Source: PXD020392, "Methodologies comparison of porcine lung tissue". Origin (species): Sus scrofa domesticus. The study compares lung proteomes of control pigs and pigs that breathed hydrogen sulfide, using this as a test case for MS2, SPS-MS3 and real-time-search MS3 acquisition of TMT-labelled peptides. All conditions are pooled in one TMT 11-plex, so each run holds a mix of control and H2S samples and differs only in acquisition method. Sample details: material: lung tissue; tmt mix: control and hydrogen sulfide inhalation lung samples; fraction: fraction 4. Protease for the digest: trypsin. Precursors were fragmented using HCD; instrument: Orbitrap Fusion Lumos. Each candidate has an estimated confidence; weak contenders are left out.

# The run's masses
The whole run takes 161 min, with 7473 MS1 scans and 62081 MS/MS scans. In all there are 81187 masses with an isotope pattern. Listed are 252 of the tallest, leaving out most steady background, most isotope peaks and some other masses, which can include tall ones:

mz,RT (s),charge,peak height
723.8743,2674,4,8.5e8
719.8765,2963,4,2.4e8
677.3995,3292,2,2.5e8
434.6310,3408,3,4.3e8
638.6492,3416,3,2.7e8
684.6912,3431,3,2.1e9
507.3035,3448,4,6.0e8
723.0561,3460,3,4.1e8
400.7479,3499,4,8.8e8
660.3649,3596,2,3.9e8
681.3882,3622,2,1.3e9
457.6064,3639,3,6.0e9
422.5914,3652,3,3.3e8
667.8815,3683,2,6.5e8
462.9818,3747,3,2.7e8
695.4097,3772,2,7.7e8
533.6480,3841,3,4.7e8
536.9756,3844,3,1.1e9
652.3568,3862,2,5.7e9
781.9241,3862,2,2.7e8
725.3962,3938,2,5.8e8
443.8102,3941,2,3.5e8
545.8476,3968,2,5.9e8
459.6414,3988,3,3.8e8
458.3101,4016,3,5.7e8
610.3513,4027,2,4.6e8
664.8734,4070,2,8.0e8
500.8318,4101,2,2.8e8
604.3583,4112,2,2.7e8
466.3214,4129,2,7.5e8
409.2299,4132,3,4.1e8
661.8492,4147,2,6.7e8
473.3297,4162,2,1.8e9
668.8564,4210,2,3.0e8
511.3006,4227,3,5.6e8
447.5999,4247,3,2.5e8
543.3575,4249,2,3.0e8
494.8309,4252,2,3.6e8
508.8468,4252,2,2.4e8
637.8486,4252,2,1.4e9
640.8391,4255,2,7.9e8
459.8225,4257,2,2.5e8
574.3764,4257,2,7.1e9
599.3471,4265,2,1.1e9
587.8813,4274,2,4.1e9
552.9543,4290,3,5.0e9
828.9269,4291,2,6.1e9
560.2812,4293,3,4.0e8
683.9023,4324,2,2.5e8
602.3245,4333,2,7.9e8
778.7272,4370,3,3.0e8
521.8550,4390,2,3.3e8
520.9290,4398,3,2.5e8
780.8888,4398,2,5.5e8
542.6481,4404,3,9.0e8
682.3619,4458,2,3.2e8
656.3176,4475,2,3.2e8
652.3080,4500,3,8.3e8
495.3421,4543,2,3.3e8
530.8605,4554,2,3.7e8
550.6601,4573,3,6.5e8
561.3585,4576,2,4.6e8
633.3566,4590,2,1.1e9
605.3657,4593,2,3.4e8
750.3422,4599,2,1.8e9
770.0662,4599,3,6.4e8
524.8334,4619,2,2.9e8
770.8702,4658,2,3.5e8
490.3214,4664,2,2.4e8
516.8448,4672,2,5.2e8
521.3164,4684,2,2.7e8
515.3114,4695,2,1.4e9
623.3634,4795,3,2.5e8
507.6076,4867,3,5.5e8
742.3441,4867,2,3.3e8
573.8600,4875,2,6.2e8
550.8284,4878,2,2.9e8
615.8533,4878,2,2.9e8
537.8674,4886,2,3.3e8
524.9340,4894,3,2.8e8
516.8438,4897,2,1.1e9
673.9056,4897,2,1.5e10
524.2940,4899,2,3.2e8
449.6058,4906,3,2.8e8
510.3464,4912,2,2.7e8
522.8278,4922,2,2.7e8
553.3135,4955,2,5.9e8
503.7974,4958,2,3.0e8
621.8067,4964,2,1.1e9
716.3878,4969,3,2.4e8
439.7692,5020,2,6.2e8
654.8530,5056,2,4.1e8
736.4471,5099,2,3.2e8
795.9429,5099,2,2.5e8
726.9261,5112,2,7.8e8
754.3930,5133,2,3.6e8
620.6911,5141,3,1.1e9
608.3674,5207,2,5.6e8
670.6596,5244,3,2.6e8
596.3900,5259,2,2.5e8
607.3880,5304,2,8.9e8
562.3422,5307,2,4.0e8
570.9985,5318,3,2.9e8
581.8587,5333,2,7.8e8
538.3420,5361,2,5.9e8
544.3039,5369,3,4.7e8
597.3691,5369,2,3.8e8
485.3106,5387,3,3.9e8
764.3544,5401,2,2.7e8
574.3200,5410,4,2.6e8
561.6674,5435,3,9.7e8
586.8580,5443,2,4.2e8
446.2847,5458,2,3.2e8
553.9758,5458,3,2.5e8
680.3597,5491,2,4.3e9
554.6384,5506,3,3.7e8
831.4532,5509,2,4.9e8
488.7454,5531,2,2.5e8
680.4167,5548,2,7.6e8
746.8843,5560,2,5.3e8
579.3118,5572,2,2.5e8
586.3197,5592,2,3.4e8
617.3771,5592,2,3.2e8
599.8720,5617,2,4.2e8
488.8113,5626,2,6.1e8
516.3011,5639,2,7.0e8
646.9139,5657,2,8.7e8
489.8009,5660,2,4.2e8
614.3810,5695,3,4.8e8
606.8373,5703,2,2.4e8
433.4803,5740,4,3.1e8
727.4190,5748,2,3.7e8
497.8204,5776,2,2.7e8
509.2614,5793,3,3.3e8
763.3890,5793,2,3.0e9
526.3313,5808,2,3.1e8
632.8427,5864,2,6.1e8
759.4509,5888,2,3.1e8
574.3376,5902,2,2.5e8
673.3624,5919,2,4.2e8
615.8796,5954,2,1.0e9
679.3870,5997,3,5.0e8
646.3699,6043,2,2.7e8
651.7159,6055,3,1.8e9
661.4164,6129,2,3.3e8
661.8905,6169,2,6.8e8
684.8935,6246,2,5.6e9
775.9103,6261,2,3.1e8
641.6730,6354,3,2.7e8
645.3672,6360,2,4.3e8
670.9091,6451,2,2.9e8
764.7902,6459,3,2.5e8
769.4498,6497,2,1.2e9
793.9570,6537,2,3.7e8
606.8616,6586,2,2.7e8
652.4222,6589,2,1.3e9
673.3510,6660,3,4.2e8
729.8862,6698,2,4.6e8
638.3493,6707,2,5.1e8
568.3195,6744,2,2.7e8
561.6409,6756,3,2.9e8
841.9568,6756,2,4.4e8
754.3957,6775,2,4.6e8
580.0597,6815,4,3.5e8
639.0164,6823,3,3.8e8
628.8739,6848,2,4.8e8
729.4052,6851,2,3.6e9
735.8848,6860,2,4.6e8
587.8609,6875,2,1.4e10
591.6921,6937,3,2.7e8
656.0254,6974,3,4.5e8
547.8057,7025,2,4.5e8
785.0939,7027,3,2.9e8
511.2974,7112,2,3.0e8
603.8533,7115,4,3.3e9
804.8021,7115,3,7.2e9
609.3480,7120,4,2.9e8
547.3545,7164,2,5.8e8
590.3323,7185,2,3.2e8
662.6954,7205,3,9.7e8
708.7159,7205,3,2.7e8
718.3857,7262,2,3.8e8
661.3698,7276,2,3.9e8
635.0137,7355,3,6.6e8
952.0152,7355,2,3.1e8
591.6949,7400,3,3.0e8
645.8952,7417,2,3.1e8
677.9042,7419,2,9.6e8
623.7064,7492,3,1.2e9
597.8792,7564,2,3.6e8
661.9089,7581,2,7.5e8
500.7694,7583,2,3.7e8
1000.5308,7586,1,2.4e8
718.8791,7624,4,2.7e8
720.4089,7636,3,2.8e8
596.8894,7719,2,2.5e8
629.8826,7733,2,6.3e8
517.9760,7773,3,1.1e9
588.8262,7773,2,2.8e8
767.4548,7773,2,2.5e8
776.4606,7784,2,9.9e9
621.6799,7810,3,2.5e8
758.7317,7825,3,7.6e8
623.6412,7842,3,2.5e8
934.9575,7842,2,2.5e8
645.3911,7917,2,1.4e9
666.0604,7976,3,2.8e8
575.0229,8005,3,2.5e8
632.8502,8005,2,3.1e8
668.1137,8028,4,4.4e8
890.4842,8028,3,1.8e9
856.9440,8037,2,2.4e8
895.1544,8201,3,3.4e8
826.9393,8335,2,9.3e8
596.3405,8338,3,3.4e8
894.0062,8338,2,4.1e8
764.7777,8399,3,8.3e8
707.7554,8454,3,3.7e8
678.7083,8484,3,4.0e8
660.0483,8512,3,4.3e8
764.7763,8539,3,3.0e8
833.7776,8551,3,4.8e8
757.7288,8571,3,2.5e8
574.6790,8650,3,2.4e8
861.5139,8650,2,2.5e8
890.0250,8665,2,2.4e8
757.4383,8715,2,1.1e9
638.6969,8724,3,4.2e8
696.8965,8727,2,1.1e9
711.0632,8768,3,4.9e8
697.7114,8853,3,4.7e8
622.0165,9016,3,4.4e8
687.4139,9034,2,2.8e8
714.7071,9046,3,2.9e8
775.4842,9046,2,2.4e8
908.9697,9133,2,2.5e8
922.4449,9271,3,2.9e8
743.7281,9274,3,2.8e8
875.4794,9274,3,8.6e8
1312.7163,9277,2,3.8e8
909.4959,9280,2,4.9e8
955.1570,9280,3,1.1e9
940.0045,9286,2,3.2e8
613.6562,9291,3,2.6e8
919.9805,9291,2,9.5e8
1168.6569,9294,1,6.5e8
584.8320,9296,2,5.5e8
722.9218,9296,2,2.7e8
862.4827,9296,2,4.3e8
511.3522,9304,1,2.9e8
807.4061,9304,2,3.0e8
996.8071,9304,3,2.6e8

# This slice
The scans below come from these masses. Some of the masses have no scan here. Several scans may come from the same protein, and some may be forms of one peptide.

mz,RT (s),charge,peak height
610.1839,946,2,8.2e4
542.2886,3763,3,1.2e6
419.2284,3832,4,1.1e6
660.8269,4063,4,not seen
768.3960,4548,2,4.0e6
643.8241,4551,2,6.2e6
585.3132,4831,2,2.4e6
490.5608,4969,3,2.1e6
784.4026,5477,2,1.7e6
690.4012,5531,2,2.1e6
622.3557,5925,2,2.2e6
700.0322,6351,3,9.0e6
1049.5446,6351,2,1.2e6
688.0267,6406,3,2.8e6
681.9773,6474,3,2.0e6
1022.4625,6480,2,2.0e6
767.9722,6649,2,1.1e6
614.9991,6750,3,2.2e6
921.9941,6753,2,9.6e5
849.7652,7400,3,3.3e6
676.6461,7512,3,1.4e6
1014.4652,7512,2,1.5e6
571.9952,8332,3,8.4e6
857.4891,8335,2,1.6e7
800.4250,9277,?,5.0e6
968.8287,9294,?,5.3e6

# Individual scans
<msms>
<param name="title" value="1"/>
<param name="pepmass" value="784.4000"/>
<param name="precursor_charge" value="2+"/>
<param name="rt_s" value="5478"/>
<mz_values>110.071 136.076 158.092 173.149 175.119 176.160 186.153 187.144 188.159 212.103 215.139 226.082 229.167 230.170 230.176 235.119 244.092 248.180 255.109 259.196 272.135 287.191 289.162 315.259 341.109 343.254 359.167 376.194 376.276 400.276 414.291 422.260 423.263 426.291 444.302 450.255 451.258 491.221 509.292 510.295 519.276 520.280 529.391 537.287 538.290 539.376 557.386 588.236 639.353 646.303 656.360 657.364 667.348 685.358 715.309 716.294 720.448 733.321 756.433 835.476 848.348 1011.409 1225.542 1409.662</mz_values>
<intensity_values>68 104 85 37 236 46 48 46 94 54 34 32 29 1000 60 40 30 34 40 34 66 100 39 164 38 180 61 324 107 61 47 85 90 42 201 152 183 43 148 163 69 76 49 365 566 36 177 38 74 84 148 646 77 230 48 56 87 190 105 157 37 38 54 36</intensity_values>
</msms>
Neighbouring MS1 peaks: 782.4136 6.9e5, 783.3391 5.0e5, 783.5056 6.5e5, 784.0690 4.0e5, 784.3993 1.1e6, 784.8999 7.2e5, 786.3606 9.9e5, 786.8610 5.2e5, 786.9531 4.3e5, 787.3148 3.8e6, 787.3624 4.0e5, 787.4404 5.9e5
Call: [TMT6plex]-LTLYDQNDSNR
Probability correct: 0.99
Fragment assignments: 136.08 is Y immonium, 158.09 is y1-NH3, 175.12 is y1, 230.17 is whole tag, 272.14 is y2-NH3, 289.16 is y2, 315.26 is a1, 343.25 is b1, 359.17 is y3-NH3, 376.19 is y3, 426.29 is b2-H2O, 444.30 is b2, 491.22 is y4, 529.39 is a3, 539.38 is b3-H2O, 557.39 is b3, 588.24 is y5-NH3, 715.31 is y6-H2O, 716.29 is y6-NH3, 720.45 is b4, 733.32 is y6, 835.48 is b5, 848.35 is y7, 1011.41 is y8, 1225.54 is y10

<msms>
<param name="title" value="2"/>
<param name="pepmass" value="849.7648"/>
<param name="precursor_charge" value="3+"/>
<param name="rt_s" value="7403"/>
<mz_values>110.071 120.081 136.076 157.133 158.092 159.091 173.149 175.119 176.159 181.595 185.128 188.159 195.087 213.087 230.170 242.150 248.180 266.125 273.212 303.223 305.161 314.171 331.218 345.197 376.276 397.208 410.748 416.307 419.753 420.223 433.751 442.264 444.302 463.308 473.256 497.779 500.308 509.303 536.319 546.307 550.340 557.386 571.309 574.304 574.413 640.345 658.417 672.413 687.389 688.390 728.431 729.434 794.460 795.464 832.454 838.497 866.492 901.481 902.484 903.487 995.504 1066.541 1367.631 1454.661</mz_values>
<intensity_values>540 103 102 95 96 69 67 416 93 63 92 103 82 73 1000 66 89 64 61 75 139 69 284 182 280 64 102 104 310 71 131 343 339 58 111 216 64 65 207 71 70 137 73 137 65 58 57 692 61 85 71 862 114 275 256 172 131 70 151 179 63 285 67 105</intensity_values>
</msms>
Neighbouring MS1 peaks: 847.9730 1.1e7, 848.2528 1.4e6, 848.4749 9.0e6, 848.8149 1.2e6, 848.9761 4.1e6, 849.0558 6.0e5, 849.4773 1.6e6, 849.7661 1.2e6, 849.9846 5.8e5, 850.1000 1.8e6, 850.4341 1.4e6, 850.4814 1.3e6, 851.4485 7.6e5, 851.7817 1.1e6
Call: [TMT6plex]-TIIDGHQVSGEDAGNNFFLQR
Probability correct: 0.99
Fragment assignments: 110.07 is H immonium, 120.08 is F immonium, 158.09 is y1-NH3, 175.12 is y1, 195.09 is internal GH, 230.17 is whole tag, 242.15 is internal LQ, 266.13 is internal HQ, 303.22 is a1, 331.22 is b1, 416.31 is a2, 433.75 is b6(2+), 444.30 is b2, 497.78 is b7(2+), 546.31 is y4-NH3, 557.39 is b3, 672.41 is b4, 729.43 is b5, 838.50 is a6, 866.49 is b6, 995.50 is y8, 1066.54 is y9, 1367.63 is y12, 1454.66 is y13

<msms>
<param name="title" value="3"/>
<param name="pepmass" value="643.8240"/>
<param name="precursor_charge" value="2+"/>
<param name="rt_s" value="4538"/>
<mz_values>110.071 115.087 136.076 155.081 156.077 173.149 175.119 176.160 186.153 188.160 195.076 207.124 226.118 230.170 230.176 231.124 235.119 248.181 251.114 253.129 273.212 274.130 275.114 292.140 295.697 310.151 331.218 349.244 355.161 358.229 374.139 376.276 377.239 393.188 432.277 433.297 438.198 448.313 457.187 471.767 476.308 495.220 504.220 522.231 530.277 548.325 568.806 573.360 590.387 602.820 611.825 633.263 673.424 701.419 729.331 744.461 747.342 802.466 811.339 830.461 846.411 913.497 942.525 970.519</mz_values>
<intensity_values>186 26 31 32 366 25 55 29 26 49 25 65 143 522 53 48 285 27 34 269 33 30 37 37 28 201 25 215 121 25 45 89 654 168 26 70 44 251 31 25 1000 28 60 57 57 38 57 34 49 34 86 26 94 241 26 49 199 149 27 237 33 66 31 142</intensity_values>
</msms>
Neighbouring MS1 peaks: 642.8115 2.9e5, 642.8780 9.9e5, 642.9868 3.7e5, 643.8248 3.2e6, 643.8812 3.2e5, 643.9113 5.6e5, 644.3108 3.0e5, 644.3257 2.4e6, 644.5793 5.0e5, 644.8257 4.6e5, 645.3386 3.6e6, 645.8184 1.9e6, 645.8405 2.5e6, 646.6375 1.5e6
Call: [TMT6plex]-FVPQEM[Oxidation]GPH
Probability correct: 0.99
Fragment assignments: 110.07 is H immonium, 155.08 is internal GP, 156.08 is y1, 226.12 is internal PQ, 230.17 is whole tag, 235.12 is y2-H2O, 253.13 is y2, 292.14 is y3-H2O, 310.15 is y3, 349.24 is a1, 355.16 is internal PQE, 377.24 is b1, 393.19 is y4-CH4SO, 448.31 is a2, 457.19 is y4, 476.31 is b2, 522.23 is y5-CH4SO, 573.36 is b3, 611.83 is parent-CH4SO(2+), 673.42 is a4, 701.42 is b4, 747.34 is y7-CH4SO, 802.47 is a5, 811.34 is y7, 830.46 is b5, 846.41 is y8-CH4SO, 913.50 is b6-CH4SO, 970.52 is b7-CH4SO

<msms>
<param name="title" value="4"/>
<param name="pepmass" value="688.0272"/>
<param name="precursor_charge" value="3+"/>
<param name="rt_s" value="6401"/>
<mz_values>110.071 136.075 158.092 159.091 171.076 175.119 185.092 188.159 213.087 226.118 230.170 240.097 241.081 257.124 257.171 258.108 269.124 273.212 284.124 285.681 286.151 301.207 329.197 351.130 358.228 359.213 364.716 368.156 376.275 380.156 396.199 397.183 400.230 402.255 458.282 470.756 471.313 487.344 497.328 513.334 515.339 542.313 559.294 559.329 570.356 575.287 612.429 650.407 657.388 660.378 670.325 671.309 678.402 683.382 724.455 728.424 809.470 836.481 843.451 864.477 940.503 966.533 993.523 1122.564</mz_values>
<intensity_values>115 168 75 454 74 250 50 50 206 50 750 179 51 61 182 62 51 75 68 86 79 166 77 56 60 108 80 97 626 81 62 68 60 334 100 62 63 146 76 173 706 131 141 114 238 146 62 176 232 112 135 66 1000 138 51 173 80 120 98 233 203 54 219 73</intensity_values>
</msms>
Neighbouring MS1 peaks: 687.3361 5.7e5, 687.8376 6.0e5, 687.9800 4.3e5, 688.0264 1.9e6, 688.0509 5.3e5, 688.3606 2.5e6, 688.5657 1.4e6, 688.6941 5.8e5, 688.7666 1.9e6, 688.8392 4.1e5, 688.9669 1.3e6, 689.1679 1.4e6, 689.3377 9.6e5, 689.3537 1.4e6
Call: [TMT6plex]-ATLYWEEPDASGHK[TMT6plex]
Probability correct: 0.99
Fragment assignments: 110.07 is H immonium, 136.08 is Y immonium, 159.09 is W immonium, 185.09 is internal PD-CO, 213.09 is internal PD, 230.17 is whole tag, 257.17 is y2(2+), 273.21 is a1, 284.12 is internal PDA, 285.68 is y3(2+), 301.21 is b1, 329.20 is y4(2+), 364.72 is y5(2+), 376.28 is y1, 402.26 is b2, 470.76 is y7(2+), 487.34 is a3, 497.33 is b3-H2O, 513.33 is y2, 515.34 is b3, 570.36 is y3, 650.41 is a4, 657.39 is y4, 678.40 is b4, 728.42 is y5, 836.48 is a5, 843.45 is y6, 864.48 is b5, 940.50 is y7, 993.52 is b6, 1122.56 is b7

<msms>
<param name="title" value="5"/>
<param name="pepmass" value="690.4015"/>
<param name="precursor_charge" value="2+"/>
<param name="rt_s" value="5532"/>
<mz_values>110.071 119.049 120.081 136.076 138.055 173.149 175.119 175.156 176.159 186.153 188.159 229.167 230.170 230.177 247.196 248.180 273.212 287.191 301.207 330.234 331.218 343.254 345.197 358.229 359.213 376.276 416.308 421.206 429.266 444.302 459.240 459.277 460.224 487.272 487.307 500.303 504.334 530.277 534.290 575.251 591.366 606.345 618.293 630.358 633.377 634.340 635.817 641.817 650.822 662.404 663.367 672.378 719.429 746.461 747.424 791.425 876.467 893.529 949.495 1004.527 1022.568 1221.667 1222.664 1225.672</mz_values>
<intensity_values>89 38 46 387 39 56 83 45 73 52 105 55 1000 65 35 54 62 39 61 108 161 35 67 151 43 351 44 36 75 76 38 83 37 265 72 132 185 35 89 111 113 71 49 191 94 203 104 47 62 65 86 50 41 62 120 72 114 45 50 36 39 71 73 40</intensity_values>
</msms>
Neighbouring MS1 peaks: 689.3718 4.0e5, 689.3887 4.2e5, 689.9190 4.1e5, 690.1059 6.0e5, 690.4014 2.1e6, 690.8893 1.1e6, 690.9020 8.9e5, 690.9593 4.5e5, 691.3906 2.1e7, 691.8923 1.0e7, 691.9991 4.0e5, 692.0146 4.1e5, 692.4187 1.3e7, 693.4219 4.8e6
Call: [TMT6plex]-QEFLEQK[TMT6plex]
Probability correct: 0.99
Fragment assignments: 120.08 is F immonium, 230.17 is whole tag, 330.23 is a1, 358.23 is b1, 376.28 is y1, 459.28 is a2, 487.27 is b2, 487.31 is y2-NH3, 504.33 is y2, 606.35 is a3, 633.38 is y3, 634.34 is b3, 719.43 is a4, 746.46 is y4, 747.42 is b4, 876.47 is b5, 893.53 is y5, 1004.53 is b6, 1022.57 is y6

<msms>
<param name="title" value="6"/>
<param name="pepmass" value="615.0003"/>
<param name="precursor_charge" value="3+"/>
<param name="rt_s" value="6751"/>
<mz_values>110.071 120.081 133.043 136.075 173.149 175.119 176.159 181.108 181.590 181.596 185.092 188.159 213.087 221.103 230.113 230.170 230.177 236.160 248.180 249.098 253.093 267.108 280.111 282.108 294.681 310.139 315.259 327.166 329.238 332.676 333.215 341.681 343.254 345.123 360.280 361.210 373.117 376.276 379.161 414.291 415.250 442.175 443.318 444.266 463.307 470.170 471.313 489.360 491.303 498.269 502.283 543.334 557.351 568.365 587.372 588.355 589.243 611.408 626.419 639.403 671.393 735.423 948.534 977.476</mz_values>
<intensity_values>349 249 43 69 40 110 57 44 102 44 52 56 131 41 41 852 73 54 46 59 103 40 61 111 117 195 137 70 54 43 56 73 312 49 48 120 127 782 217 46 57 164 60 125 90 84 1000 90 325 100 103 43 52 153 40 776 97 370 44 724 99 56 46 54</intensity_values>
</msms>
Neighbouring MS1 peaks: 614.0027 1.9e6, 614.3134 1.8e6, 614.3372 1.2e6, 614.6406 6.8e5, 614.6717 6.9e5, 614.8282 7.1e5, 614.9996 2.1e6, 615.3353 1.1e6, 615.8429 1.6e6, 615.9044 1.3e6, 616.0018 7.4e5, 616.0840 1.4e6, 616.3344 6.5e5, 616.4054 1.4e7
Call: [TMT6plex]-IQPAPPDC[Carbamidomethyl]FPDK[TMT6plex]
Probability correct: 0.99
Fragment assignments: 120.08 is F immonium, 133.04 is C(cam) immonium, 185.09 is internal PD-CO, 213.09 is internal PD, 230.17 is whole tag, 294.68 is y3(2+), 310.14 is internal PPD, 315.26 is a1, 343.25 is b1, 373.12 is internal PDC[Carbamidomethyl], 376.28 is y1, 443.32 is a2, 470.17 is internal PPDC[Carbamidomethyl], 471.31 is b2, 491.30 is y2, 568.37 is b3, 588.36 is y3, 611.41 is a4, 639.40 is b4, 735.42 is y4, 948.53 is b7

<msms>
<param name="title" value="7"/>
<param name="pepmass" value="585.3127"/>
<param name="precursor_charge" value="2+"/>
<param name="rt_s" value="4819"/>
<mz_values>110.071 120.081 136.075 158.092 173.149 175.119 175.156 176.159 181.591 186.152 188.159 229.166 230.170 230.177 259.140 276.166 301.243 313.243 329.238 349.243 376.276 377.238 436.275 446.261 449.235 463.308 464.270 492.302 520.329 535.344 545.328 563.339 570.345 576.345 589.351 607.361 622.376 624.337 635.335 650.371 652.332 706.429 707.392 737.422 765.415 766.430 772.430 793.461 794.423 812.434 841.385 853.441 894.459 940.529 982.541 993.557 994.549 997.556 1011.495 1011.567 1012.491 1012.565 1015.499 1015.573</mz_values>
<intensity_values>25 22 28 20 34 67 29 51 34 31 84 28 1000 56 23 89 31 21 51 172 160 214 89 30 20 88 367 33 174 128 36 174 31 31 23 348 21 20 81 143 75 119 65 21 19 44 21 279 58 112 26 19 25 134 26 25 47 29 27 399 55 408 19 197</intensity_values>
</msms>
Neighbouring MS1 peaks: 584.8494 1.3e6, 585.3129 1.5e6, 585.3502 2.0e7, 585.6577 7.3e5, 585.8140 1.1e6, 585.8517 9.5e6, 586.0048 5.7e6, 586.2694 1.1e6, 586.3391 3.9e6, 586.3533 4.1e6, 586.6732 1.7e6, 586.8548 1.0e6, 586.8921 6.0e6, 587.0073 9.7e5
Call: [TMT6plex]-VYC[Carbamidomethyl]LETR
Probability correct: 0.90
Fragment assignments: 136.08 is Y immonium, 158.09 is y1-NH3, 175.12 is y1, 230.17 is whole tag, 259.14 is y2-NH3, 276.17 is y2, 301.24 is a1, 329.24 is b1, 492.30 is b2, 624.34 is a3, 652.33 is b3, 737.42 is a4, 765.42 is b4, 841.39 is y6, 894.46 is b5
Likely also present: [TMT6plex]-FSVSGSK[TMT6plex] (2+, m/z 585.35): 376.28 is y1, 463.31 is y2, 464.27 is b2, 520.33 is y3, 563.34 is b3, 607.36 is y4, 650.37 is b4, 706.43 is y5, 707.39 is b5, 793.46 is y6, 794.42 is b6

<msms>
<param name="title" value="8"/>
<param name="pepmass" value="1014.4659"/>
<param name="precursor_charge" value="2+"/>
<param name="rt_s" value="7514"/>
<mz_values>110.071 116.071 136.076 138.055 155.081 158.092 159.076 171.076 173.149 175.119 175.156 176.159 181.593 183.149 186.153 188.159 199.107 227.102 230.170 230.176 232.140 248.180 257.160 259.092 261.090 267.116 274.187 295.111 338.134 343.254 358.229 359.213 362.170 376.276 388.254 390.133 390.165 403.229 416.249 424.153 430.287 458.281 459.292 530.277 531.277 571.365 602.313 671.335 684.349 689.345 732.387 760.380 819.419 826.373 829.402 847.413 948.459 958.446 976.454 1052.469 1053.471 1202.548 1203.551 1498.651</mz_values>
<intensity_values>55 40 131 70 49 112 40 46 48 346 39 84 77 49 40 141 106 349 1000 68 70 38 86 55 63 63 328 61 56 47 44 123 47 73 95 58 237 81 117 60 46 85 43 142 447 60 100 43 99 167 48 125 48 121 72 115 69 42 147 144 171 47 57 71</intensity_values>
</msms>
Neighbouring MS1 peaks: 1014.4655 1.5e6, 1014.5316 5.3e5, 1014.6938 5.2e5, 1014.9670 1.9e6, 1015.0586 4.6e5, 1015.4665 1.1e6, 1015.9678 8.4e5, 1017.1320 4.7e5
Call: [TMT6plex]-WDASASEPEYMEEVR
Probability correct: 0.99
Fragment assignments: 136.08 is Y immonium, 158.09 is y1-NH3, 175.12 is y1, 230.17 is whole tag, 257.16 is y2-NH3, 274.19 is y2, 388.25 is a1, 390.13 is internal MEE, 390.17 is internal PEY, 403.23 is y3, 416.25 is b1, 424.15 is internal EYM, 531.28 is b2, 602.31 is b3, 671.34 is b4-H2O, 689.35 is b4, 732.39 is a5, 760.38 is b5, 819.42 is a6, 826.37 is y6, 829.40 is b6-H2O, 847.41 is b6, 948.46 is a7, 958.45 is b7-H2O, 976.45 is b7, 1052.47 is y8, 1053.47 is y8 M+1, 1202.55 is b9, 1203.55 is b9 M+1

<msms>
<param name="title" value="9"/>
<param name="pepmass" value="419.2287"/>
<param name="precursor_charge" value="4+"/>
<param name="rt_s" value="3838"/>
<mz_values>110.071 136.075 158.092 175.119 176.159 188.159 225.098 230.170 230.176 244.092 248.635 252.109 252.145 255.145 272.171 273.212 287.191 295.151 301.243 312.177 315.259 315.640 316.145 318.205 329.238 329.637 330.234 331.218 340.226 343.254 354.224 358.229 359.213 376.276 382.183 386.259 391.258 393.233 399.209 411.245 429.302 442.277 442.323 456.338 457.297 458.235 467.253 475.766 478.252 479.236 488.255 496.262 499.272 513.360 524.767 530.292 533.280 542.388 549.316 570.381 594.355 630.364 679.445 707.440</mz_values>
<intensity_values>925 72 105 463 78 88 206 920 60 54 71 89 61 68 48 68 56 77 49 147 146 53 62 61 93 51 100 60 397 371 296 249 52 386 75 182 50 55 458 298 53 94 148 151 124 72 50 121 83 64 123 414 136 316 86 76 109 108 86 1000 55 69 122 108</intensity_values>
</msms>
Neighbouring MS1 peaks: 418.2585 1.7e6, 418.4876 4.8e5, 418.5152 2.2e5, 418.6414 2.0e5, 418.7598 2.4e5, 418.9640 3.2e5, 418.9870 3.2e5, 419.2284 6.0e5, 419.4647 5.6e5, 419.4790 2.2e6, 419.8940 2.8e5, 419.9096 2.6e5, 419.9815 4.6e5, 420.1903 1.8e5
Call: [TMT6plex]-LLGGHNEDLPSHR
Probability correct: 0.99
Fragment assignments: 110.07 is H immonium, 158.09 is y1-NH3, 175.12 is y1, 225.10 is internal SH, 230.17 is whole tag, 244.09 is internal NE, 248.64 is y4(2+), 252.11 is internal HN, 295.15 is y2-NH3, 312.18 is y2, 315.26 is a1, 343.25 is b1, 354.22 is b5(2+), 382.18 is y3-NH3, 399.21 is y3, 411.25 is b6(2+), 456.34 is b2, 467.25 is b7-NH3(2+), 475.77 is b7(2+), 478.25 is y4-H2O, 479.24 is y4-NH3, 496.26 is y4, 513.36 is b3, 524.77 is b8-NH3(2+), 533.28 is b8(2+), 542.39 is a4, 570.38 is b4, 679.45 is a5, 707.44 is b5

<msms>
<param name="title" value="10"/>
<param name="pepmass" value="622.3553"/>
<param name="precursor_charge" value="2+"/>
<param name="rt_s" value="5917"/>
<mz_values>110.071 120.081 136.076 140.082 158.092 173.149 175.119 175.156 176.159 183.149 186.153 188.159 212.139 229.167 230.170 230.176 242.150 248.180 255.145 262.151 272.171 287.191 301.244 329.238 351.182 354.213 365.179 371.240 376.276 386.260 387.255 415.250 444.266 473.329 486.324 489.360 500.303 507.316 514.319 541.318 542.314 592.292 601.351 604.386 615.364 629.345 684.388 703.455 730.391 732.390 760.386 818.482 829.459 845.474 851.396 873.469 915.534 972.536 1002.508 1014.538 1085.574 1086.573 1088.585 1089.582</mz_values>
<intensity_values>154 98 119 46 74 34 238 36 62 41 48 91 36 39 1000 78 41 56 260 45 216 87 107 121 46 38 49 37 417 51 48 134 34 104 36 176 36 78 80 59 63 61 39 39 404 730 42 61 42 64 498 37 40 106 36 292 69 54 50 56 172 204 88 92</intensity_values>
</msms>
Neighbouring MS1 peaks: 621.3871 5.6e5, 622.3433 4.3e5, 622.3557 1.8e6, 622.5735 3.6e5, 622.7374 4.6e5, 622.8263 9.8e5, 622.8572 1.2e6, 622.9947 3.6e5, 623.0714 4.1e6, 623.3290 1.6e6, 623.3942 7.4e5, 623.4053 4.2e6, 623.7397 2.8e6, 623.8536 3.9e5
Call: [TMT6plex]-GQVDMLVPR
Probability correct: 0.99
Fragment assignments: 158.09 is y1-NH3, 175.12 is y1, 230.17 is whole tag, 255.15 is y2-NH3, 272.17 is y2, 287.19 is b1, 354.21 is y3-NH3, 371.24 is y3, 387.26 is a2, 415.25 is b2, 486.32 is a3, 514.32 is b3, 601.35 is a4, 615.36 is y5, 629.35 is b4, 730.39 is y6, 732.39 is a5, 760.39 is b5, 829.46 is y7, 845.47 is a6, 873.47 is b6, 972.54 is b7

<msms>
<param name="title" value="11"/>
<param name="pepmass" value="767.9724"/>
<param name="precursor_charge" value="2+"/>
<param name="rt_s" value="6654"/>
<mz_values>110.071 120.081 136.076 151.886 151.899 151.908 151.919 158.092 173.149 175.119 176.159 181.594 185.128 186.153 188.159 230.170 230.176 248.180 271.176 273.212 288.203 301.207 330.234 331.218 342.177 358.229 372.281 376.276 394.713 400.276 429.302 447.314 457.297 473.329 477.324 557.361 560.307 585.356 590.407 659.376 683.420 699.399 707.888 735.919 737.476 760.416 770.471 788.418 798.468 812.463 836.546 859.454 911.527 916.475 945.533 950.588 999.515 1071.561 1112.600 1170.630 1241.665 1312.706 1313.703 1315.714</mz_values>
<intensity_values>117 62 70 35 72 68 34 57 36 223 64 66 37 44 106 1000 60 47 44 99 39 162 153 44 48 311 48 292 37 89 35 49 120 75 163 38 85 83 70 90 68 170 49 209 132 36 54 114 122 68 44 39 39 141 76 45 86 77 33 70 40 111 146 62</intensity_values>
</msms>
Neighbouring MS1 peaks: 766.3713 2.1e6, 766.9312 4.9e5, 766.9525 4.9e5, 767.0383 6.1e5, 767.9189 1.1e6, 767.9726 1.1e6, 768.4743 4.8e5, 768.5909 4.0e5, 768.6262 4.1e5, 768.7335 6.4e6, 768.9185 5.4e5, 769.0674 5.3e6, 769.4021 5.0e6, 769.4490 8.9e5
Call: [TMT6plex]-QVQNVFITK[TMT6plex]
Probability correct: 0.99
Fragment assignments: 120.08 is F immonium, 230.17 is whole tag, 330.23 is a1, 342.18 is internal VQN, 358.23 is b1, 376.28 is y1, 429.30 is a2, 457.30 is b2, 477.32 is y2, 557.36 is a3, 585.36 is b3, 590.41 is y3, 699.40 is b4, 737.48 is y4, 770.47 is a5, 798.47 is b5, 836.55 is y5, 945.53 is b6, 950.59 is y6

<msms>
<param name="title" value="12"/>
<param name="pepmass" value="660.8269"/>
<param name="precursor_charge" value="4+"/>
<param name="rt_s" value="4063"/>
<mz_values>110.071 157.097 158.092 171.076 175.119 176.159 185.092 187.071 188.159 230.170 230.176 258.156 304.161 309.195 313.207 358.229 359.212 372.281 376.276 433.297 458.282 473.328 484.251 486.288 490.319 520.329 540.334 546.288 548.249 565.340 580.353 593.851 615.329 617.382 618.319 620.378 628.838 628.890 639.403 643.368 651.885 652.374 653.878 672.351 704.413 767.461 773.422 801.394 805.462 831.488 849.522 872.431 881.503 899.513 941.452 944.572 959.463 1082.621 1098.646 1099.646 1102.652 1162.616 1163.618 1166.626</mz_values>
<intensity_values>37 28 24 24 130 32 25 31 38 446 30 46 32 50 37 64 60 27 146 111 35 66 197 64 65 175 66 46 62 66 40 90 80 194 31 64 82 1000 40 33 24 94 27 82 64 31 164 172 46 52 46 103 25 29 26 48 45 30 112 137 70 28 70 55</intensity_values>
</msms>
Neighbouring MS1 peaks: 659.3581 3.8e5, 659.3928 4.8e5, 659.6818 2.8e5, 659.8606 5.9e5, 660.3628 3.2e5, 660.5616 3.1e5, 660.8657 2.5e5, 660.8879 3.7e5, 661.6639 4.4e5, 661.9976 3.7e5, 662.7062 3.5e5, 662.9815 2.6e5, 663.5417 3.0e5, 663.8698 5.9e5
Call: [TMT6plex]-QQEGEASSQDM[Oxidation]TAQVTSPSGK[TMT6plex]
Probability correct: 0.99
Fragment assignments: 230.17 is whole tag, 309.20 is y4(2+), 358.23 is b1, 376.28 is y1, 433.30 is y2, 486.29 is b2, 520.33 is y3, 615.33 is b3, 617.38 is y4, 672.35 is b4, 704.41 is y5, 801.39 is b5, 805.46 is y6, 872.43 is b6, 941.45 is b7-H2O, 959.46 is b7

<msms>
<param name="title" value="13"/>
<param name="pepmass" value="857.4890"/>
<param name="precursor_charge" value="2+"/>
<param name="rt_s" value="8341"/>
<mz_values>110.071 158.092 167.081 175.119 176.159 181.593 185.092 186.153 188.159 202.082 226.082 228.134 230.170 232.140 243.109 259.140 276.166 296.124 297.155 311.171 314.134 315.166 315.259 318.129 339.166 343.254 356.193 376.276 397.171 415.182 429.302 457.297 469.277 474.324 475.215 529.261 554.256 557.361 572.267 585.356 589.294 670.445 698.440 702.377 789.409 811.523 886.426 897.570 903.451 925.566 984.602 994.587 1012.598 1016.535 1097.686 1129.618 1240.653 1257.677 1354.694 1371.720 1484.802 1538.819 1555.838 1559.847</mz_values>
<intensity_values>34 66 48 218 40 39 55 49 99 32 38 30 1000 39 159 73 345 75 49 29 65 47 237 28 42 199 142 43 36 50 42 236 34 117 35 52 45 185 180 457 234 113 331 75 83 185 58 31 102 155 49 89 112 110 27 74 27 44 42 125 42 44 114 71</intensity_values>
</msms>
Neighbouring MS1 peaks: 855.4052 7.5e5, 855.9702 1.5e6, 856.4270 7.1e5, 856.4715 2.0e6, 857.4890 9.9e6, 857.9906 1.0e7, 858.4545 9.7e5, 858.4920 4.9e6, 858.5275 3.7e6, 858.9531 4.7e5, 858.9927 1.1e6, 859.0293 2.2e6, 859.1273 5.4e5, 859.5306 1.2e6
Call: [TMT6plex]-INQLLNSLPSETR
Probability correct: 0.99
Fragment assignments: 158.09 is y1-NH3, 167.08 is internal PS-H2O, 175.12 is y1, 185.09 is internal PS, 202.08 is internal NS, 228.13 is internal LN, 230.17 is whole tag, 243.11 is internal NQ, 259.14 is y2-NH3, 276.17 is y2, 296.12 is internal PSE-H2O, 297.16 is internal LNS-H2O, 314.13 is internal PSE, 315.17 is internal LNS, 315.26 is a1, 318.13 is internal SET, 343.25 is b1, 356.19 is internal NQL, 415.18 is internal PSET, 429.30 is a2, 457.30 is b2, 469.28 is internal NQLL, 475.22 is y4-NH3, 557.36 is a3, 572.27 is y5-NH3, 585.36 is b3, 589.29 is y5, 670.45 is a4, 698.44 is b4, 702.38 is y6, 789.41 is y7, 811.52 is b5, 886.43 is y8-NH3, 897.57 is a6, 903.45 is y8, 925.57 is b6, 984.60 is a7, 994.59 is b7-H2O, 1012.60 is b7, 1016.54 is y9, 1129.62 is y10, 1240.65 is y11-NH3, 1257.68 is y11, 1354.69 is y12-NH3, 1371.72 is y12

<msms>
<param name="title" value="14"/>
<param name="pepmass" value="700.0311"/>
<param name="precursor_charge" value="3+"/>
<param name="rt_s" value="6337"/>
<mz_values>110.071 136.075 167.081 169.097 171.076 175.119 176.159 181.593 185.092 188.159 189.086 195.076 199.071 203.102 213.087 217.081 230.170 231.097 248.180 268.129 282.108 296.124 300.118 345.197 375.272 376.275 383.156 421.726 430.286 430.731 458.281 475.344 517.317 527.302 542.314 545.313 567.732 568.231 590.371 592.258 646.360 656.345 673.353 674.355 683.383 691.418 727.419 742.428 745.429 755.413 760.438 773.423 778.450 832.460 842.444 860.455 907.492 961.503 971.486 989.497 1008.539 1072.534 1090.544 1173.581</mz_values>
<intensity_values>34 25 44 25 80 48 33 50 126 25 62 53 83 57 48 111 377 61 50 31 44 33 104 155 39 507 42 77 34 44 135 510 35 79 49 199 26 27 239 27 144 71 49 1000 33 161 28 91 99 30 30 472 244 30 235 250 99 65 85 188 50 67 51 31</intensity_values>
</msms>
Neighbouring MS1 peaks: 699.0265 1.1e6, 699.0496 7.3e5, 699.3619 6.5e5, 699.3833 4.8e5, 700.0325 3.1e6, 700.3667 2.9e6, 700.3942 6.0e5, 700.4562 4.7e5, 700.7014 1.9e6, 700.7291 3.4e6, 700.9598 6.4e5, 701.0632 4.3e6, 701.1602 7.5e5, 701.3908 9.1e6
Call: [TMT6plex]-DLSEVSETTESTDVK[TMT6plex]
Probability correct: 0.99
Fragment assignments: 171.08 is internal ST-H2O, 185.09 is internal TT-H2O, 189.09 is internal ST, 199.07 is internal SE-H2O, 203.10 is internal TT, 213.09 is internal ET-H2O, 217.08 is internal SE, 230.17 is whole tag, 231.10 is internal ET, 345.20 is b1, 376.28 is y1, 430.29 is a2, 458.28 is b2, 475.34 is y2, 517.32 is a3, 527.30 is b3-H2O, 545.31 is b3, 590.37 is y3, 646.36 is a4, 656.35 is b4-H2O, 674.36 is b4, 691.42 is y4, 745.43 is a5, 755.41 is b5-H2O, 760.44 is y5-H2O, 773.42 is b5, 778.45 is y5, 832.46 is a6, 842.44 is b6-H2O, 860.46 is b6, 907.49 is y6, 961.50 is a7, 971.49 is b7-H2O, 989.50 is b7, 1008.54 is y7, 1072.53 is b8-H2O, 1090.54 is b8, 1173.58 is b9-H2O

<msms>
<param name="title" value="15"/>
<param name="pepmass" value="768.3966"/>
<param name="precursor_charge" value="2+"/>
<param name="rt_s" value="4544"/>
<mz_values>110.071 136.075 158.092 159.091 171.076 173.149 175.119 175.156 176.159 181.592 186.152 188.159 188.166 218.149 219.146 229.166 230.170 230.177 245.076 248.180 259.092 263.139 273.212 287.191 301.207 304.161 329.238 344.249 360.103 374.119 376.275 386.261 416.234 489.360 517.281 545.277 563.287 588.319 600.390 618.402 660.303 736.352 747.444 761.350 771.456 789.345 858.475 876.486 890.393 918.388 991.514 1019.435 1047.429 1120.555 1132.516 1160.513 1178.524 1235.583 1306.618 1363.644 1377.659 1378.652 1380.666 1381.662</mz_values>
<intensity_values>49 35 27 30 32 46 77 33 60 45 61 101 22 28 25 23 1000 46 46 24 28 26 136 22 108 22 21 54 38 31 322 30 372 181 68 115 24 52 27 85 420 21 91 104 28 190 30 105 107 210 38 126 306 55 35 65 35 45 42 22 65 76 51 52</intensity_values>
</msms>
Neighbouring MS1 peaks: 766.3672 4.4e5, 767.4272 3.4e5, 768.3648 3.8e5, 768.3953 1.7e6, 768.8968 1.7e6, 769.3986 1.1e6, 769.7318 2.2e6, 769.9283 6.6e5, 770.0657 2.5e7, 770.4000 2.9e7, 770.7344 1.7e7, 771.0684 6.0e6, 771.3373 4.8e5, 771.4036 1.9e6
Call: [TMT6plex]-ADEDEEELK[TMT6plex]
Probability correct: 0.99
Fragment assignments: 230.17 is whole tag, 245.08 is internal DE, 259.09 is internal EE, 273.21 is a1, 301.21 is b1, 360.10 is internal DED, 374.12 is internal EDE, 376.28 is y1, 416.23 is b2, 489.36 is y2, 517.28 is a3, 545.28 is b3, 600.39 is y3-H2O, 618.40 is y3, 660.30 is b4, 747.44 is y4, 761.35 is a5, 789.35 is b5, 858.48 is y5-H2O, 876.49 is y5, 890.39 is a6, 918.39 is b6, 991.51 is y6, 1019.44 is a7, 1047.43 is b7, 1120.56 is y7, 1132.52 is a8, 1160.51 is b8, 1235.58 is y8

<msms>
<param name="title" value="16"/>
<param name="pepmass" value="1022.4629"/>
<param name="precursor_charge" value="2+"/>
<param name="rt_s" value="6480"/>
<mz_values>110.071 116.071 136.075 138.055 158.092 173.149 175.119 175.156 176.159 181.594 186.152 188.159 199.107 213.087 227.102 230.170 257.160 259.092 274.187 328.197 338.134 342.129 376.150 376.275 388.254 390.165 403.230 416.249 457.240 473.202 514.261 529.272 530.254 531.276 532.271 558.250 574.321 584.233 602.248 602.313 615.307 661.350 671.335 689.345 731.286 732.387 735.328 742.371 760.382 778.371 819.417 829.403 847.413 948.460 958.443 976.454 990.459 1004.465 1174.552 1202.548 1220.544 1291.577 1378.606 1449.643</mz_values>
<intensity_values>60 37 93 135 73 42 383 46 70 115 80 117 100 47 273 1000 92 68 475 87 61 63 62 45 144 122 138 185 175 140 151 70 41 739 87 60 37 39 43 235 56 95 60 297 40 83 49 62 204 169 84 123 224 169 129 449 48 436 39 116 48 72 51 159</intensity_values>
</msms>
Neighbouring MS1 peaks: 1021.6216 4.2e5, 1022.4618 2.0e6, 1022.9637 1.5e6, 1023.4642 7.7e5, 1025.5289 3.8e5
Compared with scan 8, the neutral mass is about 15.99 Da heavier. The peaks in common include scan 8's b4, b5, b6, b7, b9, y1, y2 and y3.
Call: [TMT6plex]-WDASASEPEYM[Oxidation]EEVR
Probability correct: 0.99
Fragment assignments: 136.08 is Y immonium, 158.09 is y1-NH3, 175.12 is y1, 199.11 is internal EP-CO, 227.10 is internal EP, 230.17 is whole tag, 257.16 is y2-NH3, 259.09 is internal EE, 274.19 is y2, 388.25 is a1, 390.17 is internal PEY, 403.23 is y3, 416.25 is b1, 514.26 is y4-H2O, 531.28 is b2, 532.27 is y4, 574.32 is a3, 602.31 is b3, 615.31 is y5-CH4SO, 661.35 is a4, 671.34 is b4-H2O, 689.35 is b4, 732.39 is a5, 742.37 is b5-H2O, 760.38 is b5, 778.37 is y6-CH4SO, 819.42 is a6, 829.40 is b6-H2O, 847.41 is b6, 948.46 is a7, 958.44 is b7-H2O, 976.45 is b7, 990.46 is parent-CH4SO(2+), 1004.47 is y8-CH4SO, 1174.55 is a9, 1202.55 is b9, 1220.54 is y10-CH4SO, 1291.58 is y11-CH4SO, 1378.61 is y12-CH4SO, 1449.64 is y13-CH4SO

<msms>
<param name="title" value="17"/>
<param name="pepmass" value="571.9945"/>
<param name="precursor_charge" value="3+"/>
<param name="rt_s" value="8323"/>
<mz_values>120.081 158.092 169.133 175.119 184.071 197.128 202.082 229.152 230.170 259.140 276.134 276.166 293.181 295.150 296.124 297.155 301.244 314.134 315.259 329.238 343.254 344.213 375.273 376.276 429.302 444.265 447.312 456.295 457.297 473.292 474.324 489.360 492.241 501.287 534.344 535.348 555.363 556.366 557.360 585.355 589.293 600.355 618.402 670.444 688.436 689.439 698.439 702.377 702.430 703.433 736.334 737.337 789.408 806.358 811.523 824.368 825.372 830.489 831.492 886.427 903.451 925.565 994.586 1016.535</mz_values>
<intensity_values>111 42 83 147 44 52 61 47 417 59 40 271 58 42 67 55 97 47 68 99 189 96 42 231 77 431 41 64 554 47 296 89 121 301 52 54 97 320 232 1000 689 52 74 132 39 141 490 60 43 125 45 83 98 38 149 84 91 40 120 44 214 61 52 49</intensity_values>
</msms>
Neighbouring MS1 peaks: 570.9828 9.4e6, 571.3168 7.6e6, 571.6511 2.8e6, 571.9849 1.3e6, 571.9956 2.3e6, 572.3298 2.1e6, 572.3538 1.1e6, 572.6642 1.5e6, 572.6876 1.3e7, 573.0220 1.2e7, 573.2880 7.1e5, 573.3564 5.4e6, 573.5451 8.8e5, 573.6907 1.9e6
The same neutral mass as scan 13, at another charge and at about the same time. Shared peaks include that scan's b6, y1, y2, y5, y6, y7, y8 and y9.
Call: [TMT6plex]-INQLLNSLPSETR
Probability correct: 0.99
Fragment assignments: 158.09 is y1-NH3, 175.12 is y1, 184.07 is internal NS-H2O, 202.08 is internal NS, 230.17 is whole tag, 259.14 is y2-NH3, 276.17 is y2, 295.15 is y5(2+), 296.12 is internal PSE-H2O, 314.13 is internal PSE, 315.26 is a1, 343.25 is b1, 429.30 is a2, 457.30 is b2, 492.24 is y4, 557.36 is a3, 585.36 is b3, 589.29 is y5, 670.44 is a4, 698.44 is b4, 702.38 is y6, 789.41 is y7, 811.52 is b5, 886.43 is y8-NH3, 903.45 is y8, 925.57 is b6, 994.59 is b7-H2O, 1016.54 is y9
Likely also present: [TMT6plex]-NLVFQPVAELK[TMT6plex] (3+, m/z 572.69): 376.28 is y1, 489.36 is y2, 556.37 is b3, 618.40 is y3, 689.44 is y4, 703.43 is b4, 831.49 is b5

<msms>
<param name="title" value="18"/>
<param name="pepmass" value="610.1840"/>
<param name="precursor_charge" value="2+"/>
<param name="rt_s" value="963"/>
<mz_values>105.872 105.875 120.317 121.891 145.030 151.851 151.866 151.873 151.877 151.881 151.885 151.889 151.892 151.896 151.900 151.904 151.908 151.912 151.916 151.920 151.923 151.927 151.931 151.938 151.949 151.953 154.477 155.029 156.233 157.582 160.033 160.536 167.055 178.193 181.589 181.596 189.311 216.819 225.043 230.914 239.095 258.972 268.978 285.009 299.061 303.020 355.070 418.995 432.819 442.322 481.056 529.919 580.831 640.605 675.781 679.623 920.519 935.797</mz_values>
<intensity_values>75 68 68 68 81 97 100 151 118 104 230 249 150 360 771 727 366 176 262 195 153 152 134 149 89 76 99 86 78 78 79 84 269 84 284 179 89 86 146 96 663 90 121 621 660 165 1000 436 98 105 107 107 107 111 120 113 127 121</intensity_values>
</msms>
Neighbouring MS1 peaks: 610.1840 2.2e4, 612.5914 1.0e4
Call: not identified

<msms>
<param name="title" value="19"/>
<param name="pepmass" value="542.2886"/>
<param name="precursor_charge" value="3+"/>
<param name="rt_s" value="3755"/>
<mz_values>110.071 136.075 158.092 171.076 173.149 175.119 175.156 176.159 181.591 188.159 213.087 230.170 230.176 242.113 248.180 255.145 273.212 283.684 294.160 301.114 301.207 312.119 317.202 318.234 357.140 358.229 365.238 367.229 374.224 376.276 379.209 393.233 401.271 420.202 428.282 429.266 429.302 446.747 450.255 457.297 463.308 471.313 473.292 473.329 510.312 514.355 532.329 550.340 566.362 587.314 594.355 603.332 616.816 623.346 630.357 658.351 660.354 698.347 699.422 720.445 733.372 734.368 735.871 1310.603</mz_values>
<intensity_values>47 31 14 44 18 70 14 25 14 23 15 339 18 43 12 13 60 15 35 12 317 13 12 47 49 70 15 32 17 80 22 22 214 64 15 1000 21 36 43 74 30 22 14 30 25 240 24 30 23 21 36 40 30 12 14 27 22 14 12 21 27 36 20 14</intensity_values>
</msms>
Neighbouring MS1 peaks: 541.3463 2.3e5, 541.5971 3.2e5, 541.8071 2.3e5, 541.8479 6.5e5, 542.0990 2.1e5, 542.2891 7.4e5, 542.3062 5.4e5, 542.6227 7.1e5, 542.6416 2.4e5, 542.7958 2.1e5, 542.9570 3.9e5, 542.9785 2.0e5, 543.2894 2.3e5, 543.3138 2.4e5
Call: [TMT6plex]-YGPADK[TMT6plex]DNMR
Probability correct: 0.90
Fragment assignments: 136.08 is Y immonium, 158.09 is y1-NH3, 175.12 is y1, 230.17 is whole tag, 365.24 is a1, 393.23 is b1, 420.20 is y3, 446.75 is y5(2+), 450.26 is b2, 603.33 is b7(2+), 616.82 is y9(2+), 660.35 is b8(2+), 733.37 is b5

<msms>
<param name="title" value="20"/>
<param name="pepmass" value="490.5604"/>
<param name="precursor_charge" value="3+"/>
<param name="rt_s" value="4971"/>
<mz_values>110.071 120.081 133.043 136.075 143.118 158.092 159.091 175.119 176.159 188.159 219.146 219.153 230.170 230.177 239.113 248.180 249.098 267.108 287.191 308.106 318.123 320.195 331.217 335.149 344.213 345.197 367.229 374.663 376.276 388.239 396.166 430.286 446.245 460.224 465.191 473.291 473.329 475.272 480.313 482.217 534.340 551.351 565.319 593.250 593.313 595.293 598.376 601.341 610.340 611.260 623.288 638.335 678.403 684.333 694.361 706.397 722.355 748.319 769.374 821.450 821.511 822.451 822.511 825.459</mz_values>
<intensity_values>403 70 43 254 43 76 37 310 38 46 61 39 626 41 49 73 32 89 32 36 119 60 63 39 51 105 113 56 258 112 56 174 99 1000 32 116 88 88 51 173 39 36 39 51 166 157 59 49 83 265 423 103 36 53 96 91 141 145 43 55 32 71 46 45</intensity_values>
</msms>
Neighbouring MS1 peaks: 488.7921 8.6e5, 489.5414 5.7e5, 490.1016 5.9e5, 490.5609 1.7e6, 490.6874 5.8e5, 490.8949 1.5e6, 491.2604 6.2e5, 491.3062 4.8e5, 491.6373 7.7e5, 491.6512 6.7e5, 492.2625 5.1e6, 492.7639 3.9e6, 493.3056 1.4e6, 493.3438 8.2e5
Call: [TMT6plex]-DDYVHEFC[Carbamidomethyl]R
Probability correct: 0.99
Fragment assignments: 110.07 is H immonium, 120.08 is F immonium, 133.04 is C(cam) immonium, 136.08 is Y immonium, 158.09 is y1-NH3, 175.12 is y1, 230.17 is whole tag, 239.11 is internal HE-CO, 249.10 is internal HE-H2O, 267.11 is internal HE, 308.11 is internal FC[Carbamidomethyl], 318.12 is y2-NH3, 335.15 is y2, 345.20 is b1, 374.66 is y5(2+), 460.22 is b2, 465.19 is y3-NH3, 482.22 is y3, 593.25 is y4-H2O, 595.29 is a3, 611.26 is y4, 623.29 is b3, 694.36 is a4, 722.36 is b4, 748.32 is y5

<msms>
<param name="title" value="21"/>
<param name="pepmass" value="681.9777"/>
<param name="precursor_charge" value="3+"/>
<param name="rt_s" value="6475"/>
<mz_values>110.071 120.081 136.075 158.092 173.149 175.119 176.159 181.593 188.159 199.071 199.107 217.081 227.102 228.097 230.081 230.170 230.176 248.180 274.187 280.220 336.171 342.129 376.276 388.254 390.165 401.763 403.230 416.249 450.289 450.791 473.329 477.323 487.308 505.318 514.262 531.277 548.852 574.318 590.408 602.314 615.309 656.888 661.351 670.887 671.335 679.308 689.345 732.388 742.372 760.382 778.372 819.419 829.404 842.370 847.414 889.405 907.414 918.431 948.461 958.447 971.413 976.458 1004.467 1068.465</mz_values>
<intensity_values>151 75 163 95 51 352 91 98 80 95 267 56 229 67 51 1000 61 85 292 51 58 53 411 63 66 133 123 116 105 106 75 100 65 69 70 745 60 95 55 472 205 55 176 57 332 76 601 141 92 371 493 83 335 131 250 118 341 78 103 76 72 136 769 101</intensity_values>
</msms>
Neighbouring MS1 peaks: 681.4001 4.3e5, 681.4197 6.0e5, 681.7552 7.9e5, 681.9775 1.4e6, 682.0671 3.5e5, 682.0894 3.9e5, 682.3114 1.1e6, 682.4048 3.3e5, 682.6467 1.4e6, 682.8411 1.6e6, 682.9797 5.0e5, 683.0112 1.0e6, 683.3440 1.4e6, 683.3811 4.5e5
The same neutral mass as scan 16, in a different charge state and at about the same time. The peaks in common include that scan's b3, b4, b5, b6, b7, y1, y2 and y3.
Call: [TMT6plex]-WDASASEPEYM[Oxidation]EEVR
Probability correct: 0.99
Fragment assignments: 136.08 is Y immonium, 158.09 is y1-NH3, 175.12 is y1, 199.07 is internal SE-H2O, 199.11 is internal EP-CO, 217.08 is internal SE, 227.10 is internal EP, 230.17 is whole tag, 274.19 is y2, 388.25 is a1, 390.17 is internal PEY, 403.23 is y3, 416.25 is b1, 514.26 is y4-H2O, 531.28 is b2, 574.32 is a3, 602.31 is b3, 615.31 is y5-CH4SO, 661.35 is a4, 671.34 is b4-H2O, 679.31 is y5, 689.35 is b4, 732.39 is a5, 742.37 is b5-H2O, 760.38 is b5, 778.37 is y6-CH4SO, 819.42 is a6, 829.40 is b6-H2O, 842.37 is y6, 847.41 is b6, 907.41 is y7-CH4SO, 948.46 is a7, 958.45 is b7-H2O, 971.41 is y7, 976.46 is b7, 1004.47 is y8-CH4SO, 1068.47 is y8

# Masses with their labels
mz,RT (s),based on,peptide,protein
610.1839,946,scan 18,unknown,-
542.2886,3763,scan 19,[TMT6plex]-YGPADK[TMT6plex]DNMR,ENPP4
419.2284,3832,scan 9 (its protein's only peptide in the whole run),[TMT6plex]-LLGGHNEDLPSHR,BUD13 (rests on one peptide)
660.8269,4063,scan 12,[TMT6plex]-QQEGEASSQDM[Oxidation]TAQVTSPSGK[TMT6plex],FLNC
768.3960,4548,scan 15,[TMT6plex]-ADEDEEELK[TMT6plex],CHMP4A
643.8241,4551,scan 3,[TMT6plex]-FVPQEM[Oxidation]GPH,FLNC
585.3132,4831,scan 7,[TMT6plex]-VYC[Carbamidomethyl]LETR,MFN2
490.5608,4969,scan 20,[TMT6plex]-DDYVHEFC[Carbamidomethyl]R,NAE1
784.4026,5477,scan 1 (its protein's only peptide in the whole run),[TMT6plex]-LTLYDQNDSNR,EDNRB (rests on one peptide)
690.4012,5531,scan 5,[TMT6plex]-QEFLEQK[TMT6plex],CHMP4A
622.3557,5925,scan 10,[TMT6plex]-GQVDMLVPR,MFN2
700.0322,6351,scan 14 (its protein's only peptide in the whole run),[TMT6plex]-DLSEVSETTESTDVK[TMT6plex],NAA10 (rests on one peptide)
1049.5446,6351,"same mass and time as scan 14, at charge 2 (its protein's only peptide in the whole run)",[TMT6plex]-DLSEVSETTESTDVK[TMT6plex],NAA10 (rests on one peptide)
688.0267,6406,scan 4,[TMT6plex]-ATLYWEEPDASGHK[TMT6plex],ENPP4
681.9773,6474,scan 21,[TMT6plex]-WDASASEPEYM[Oxidation]EEVR,MFN2
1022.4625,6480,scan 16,[TMT6plex]-WDASASEPEYM[Oxidation]EEVR,MFN2
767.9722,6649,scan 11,[TMT6plex]-QVQNVFITK[TMT6plex],ENPP4
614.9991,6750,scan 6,[TMT6plex]-IQPAPPDC[Carbamidomethyl]FPDK[TMT6plex],FLNC
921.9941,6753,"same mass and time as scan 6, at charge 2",[TMT6plex]-IQPAPPDC[Carbamidomethyl]FPDK[TMT6plex],FLNC
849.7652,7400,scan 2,[TMT6plex]-TIIDGHQVSGEDAGNNFFLQR,NAE1
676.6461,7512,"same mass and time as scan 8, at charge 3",[TMT6plex]-WDASASEPEYMEEVR,MFN2
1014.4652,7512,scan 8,[TMT6plex]-WDASASEPEYMEEVR,MFN2
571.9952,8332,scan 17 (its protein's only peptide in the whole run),[TMT6plex]-INQLLNSLPSETR,Serpin domain-containing protein (A0A8D1YTQ7) (rests on one peptide)
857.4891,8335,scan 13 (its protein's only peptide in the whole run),[TMT6plex]-INQLLNSLPSETR,Serpin domain-containing protein (A0A8D1YTQ7) (rests on one peptide)
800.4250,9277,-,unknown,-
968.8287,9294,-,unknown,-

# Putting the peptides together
- Scans 2 and 20: 2 peptides of NEDD8-activating enzyme E1 regulatory subunit (NAE1, A0A0B8RSJ6). These scans cover residues 58-78 and 476-484 of its 534 residues.
- Scans 3, 6 and 12: 3 peptides of Filamin C (FLNC, A0A8D0QL10). These scans cover residues 680-691, 2256-2276 and 2294-2302 of its 2741 residues.
- Scans 4, 11 and 19: 3 peptides of Bis(5'-adenosyl)-triphosphatase ENPP4 (ENPP4, A0A8D1D7Q5). These scans cover residues 61-69 and 181-204 of its 453 residues.
- Scans 5 and 15: 2 peptides of Charged multivesicular body protein 4A (CHMP4A, A0A8D0NNW3). These scans cover residues 37-43 and 207-215 of its 222 residues.
- Scans 7, 8, 10, 16 and 21: 3 peptides of Mitofusin 2 (MFN2, A0A4X1W9D8). These scans cover residues 260-274, 388-394 and 511-519 of its 757 residues.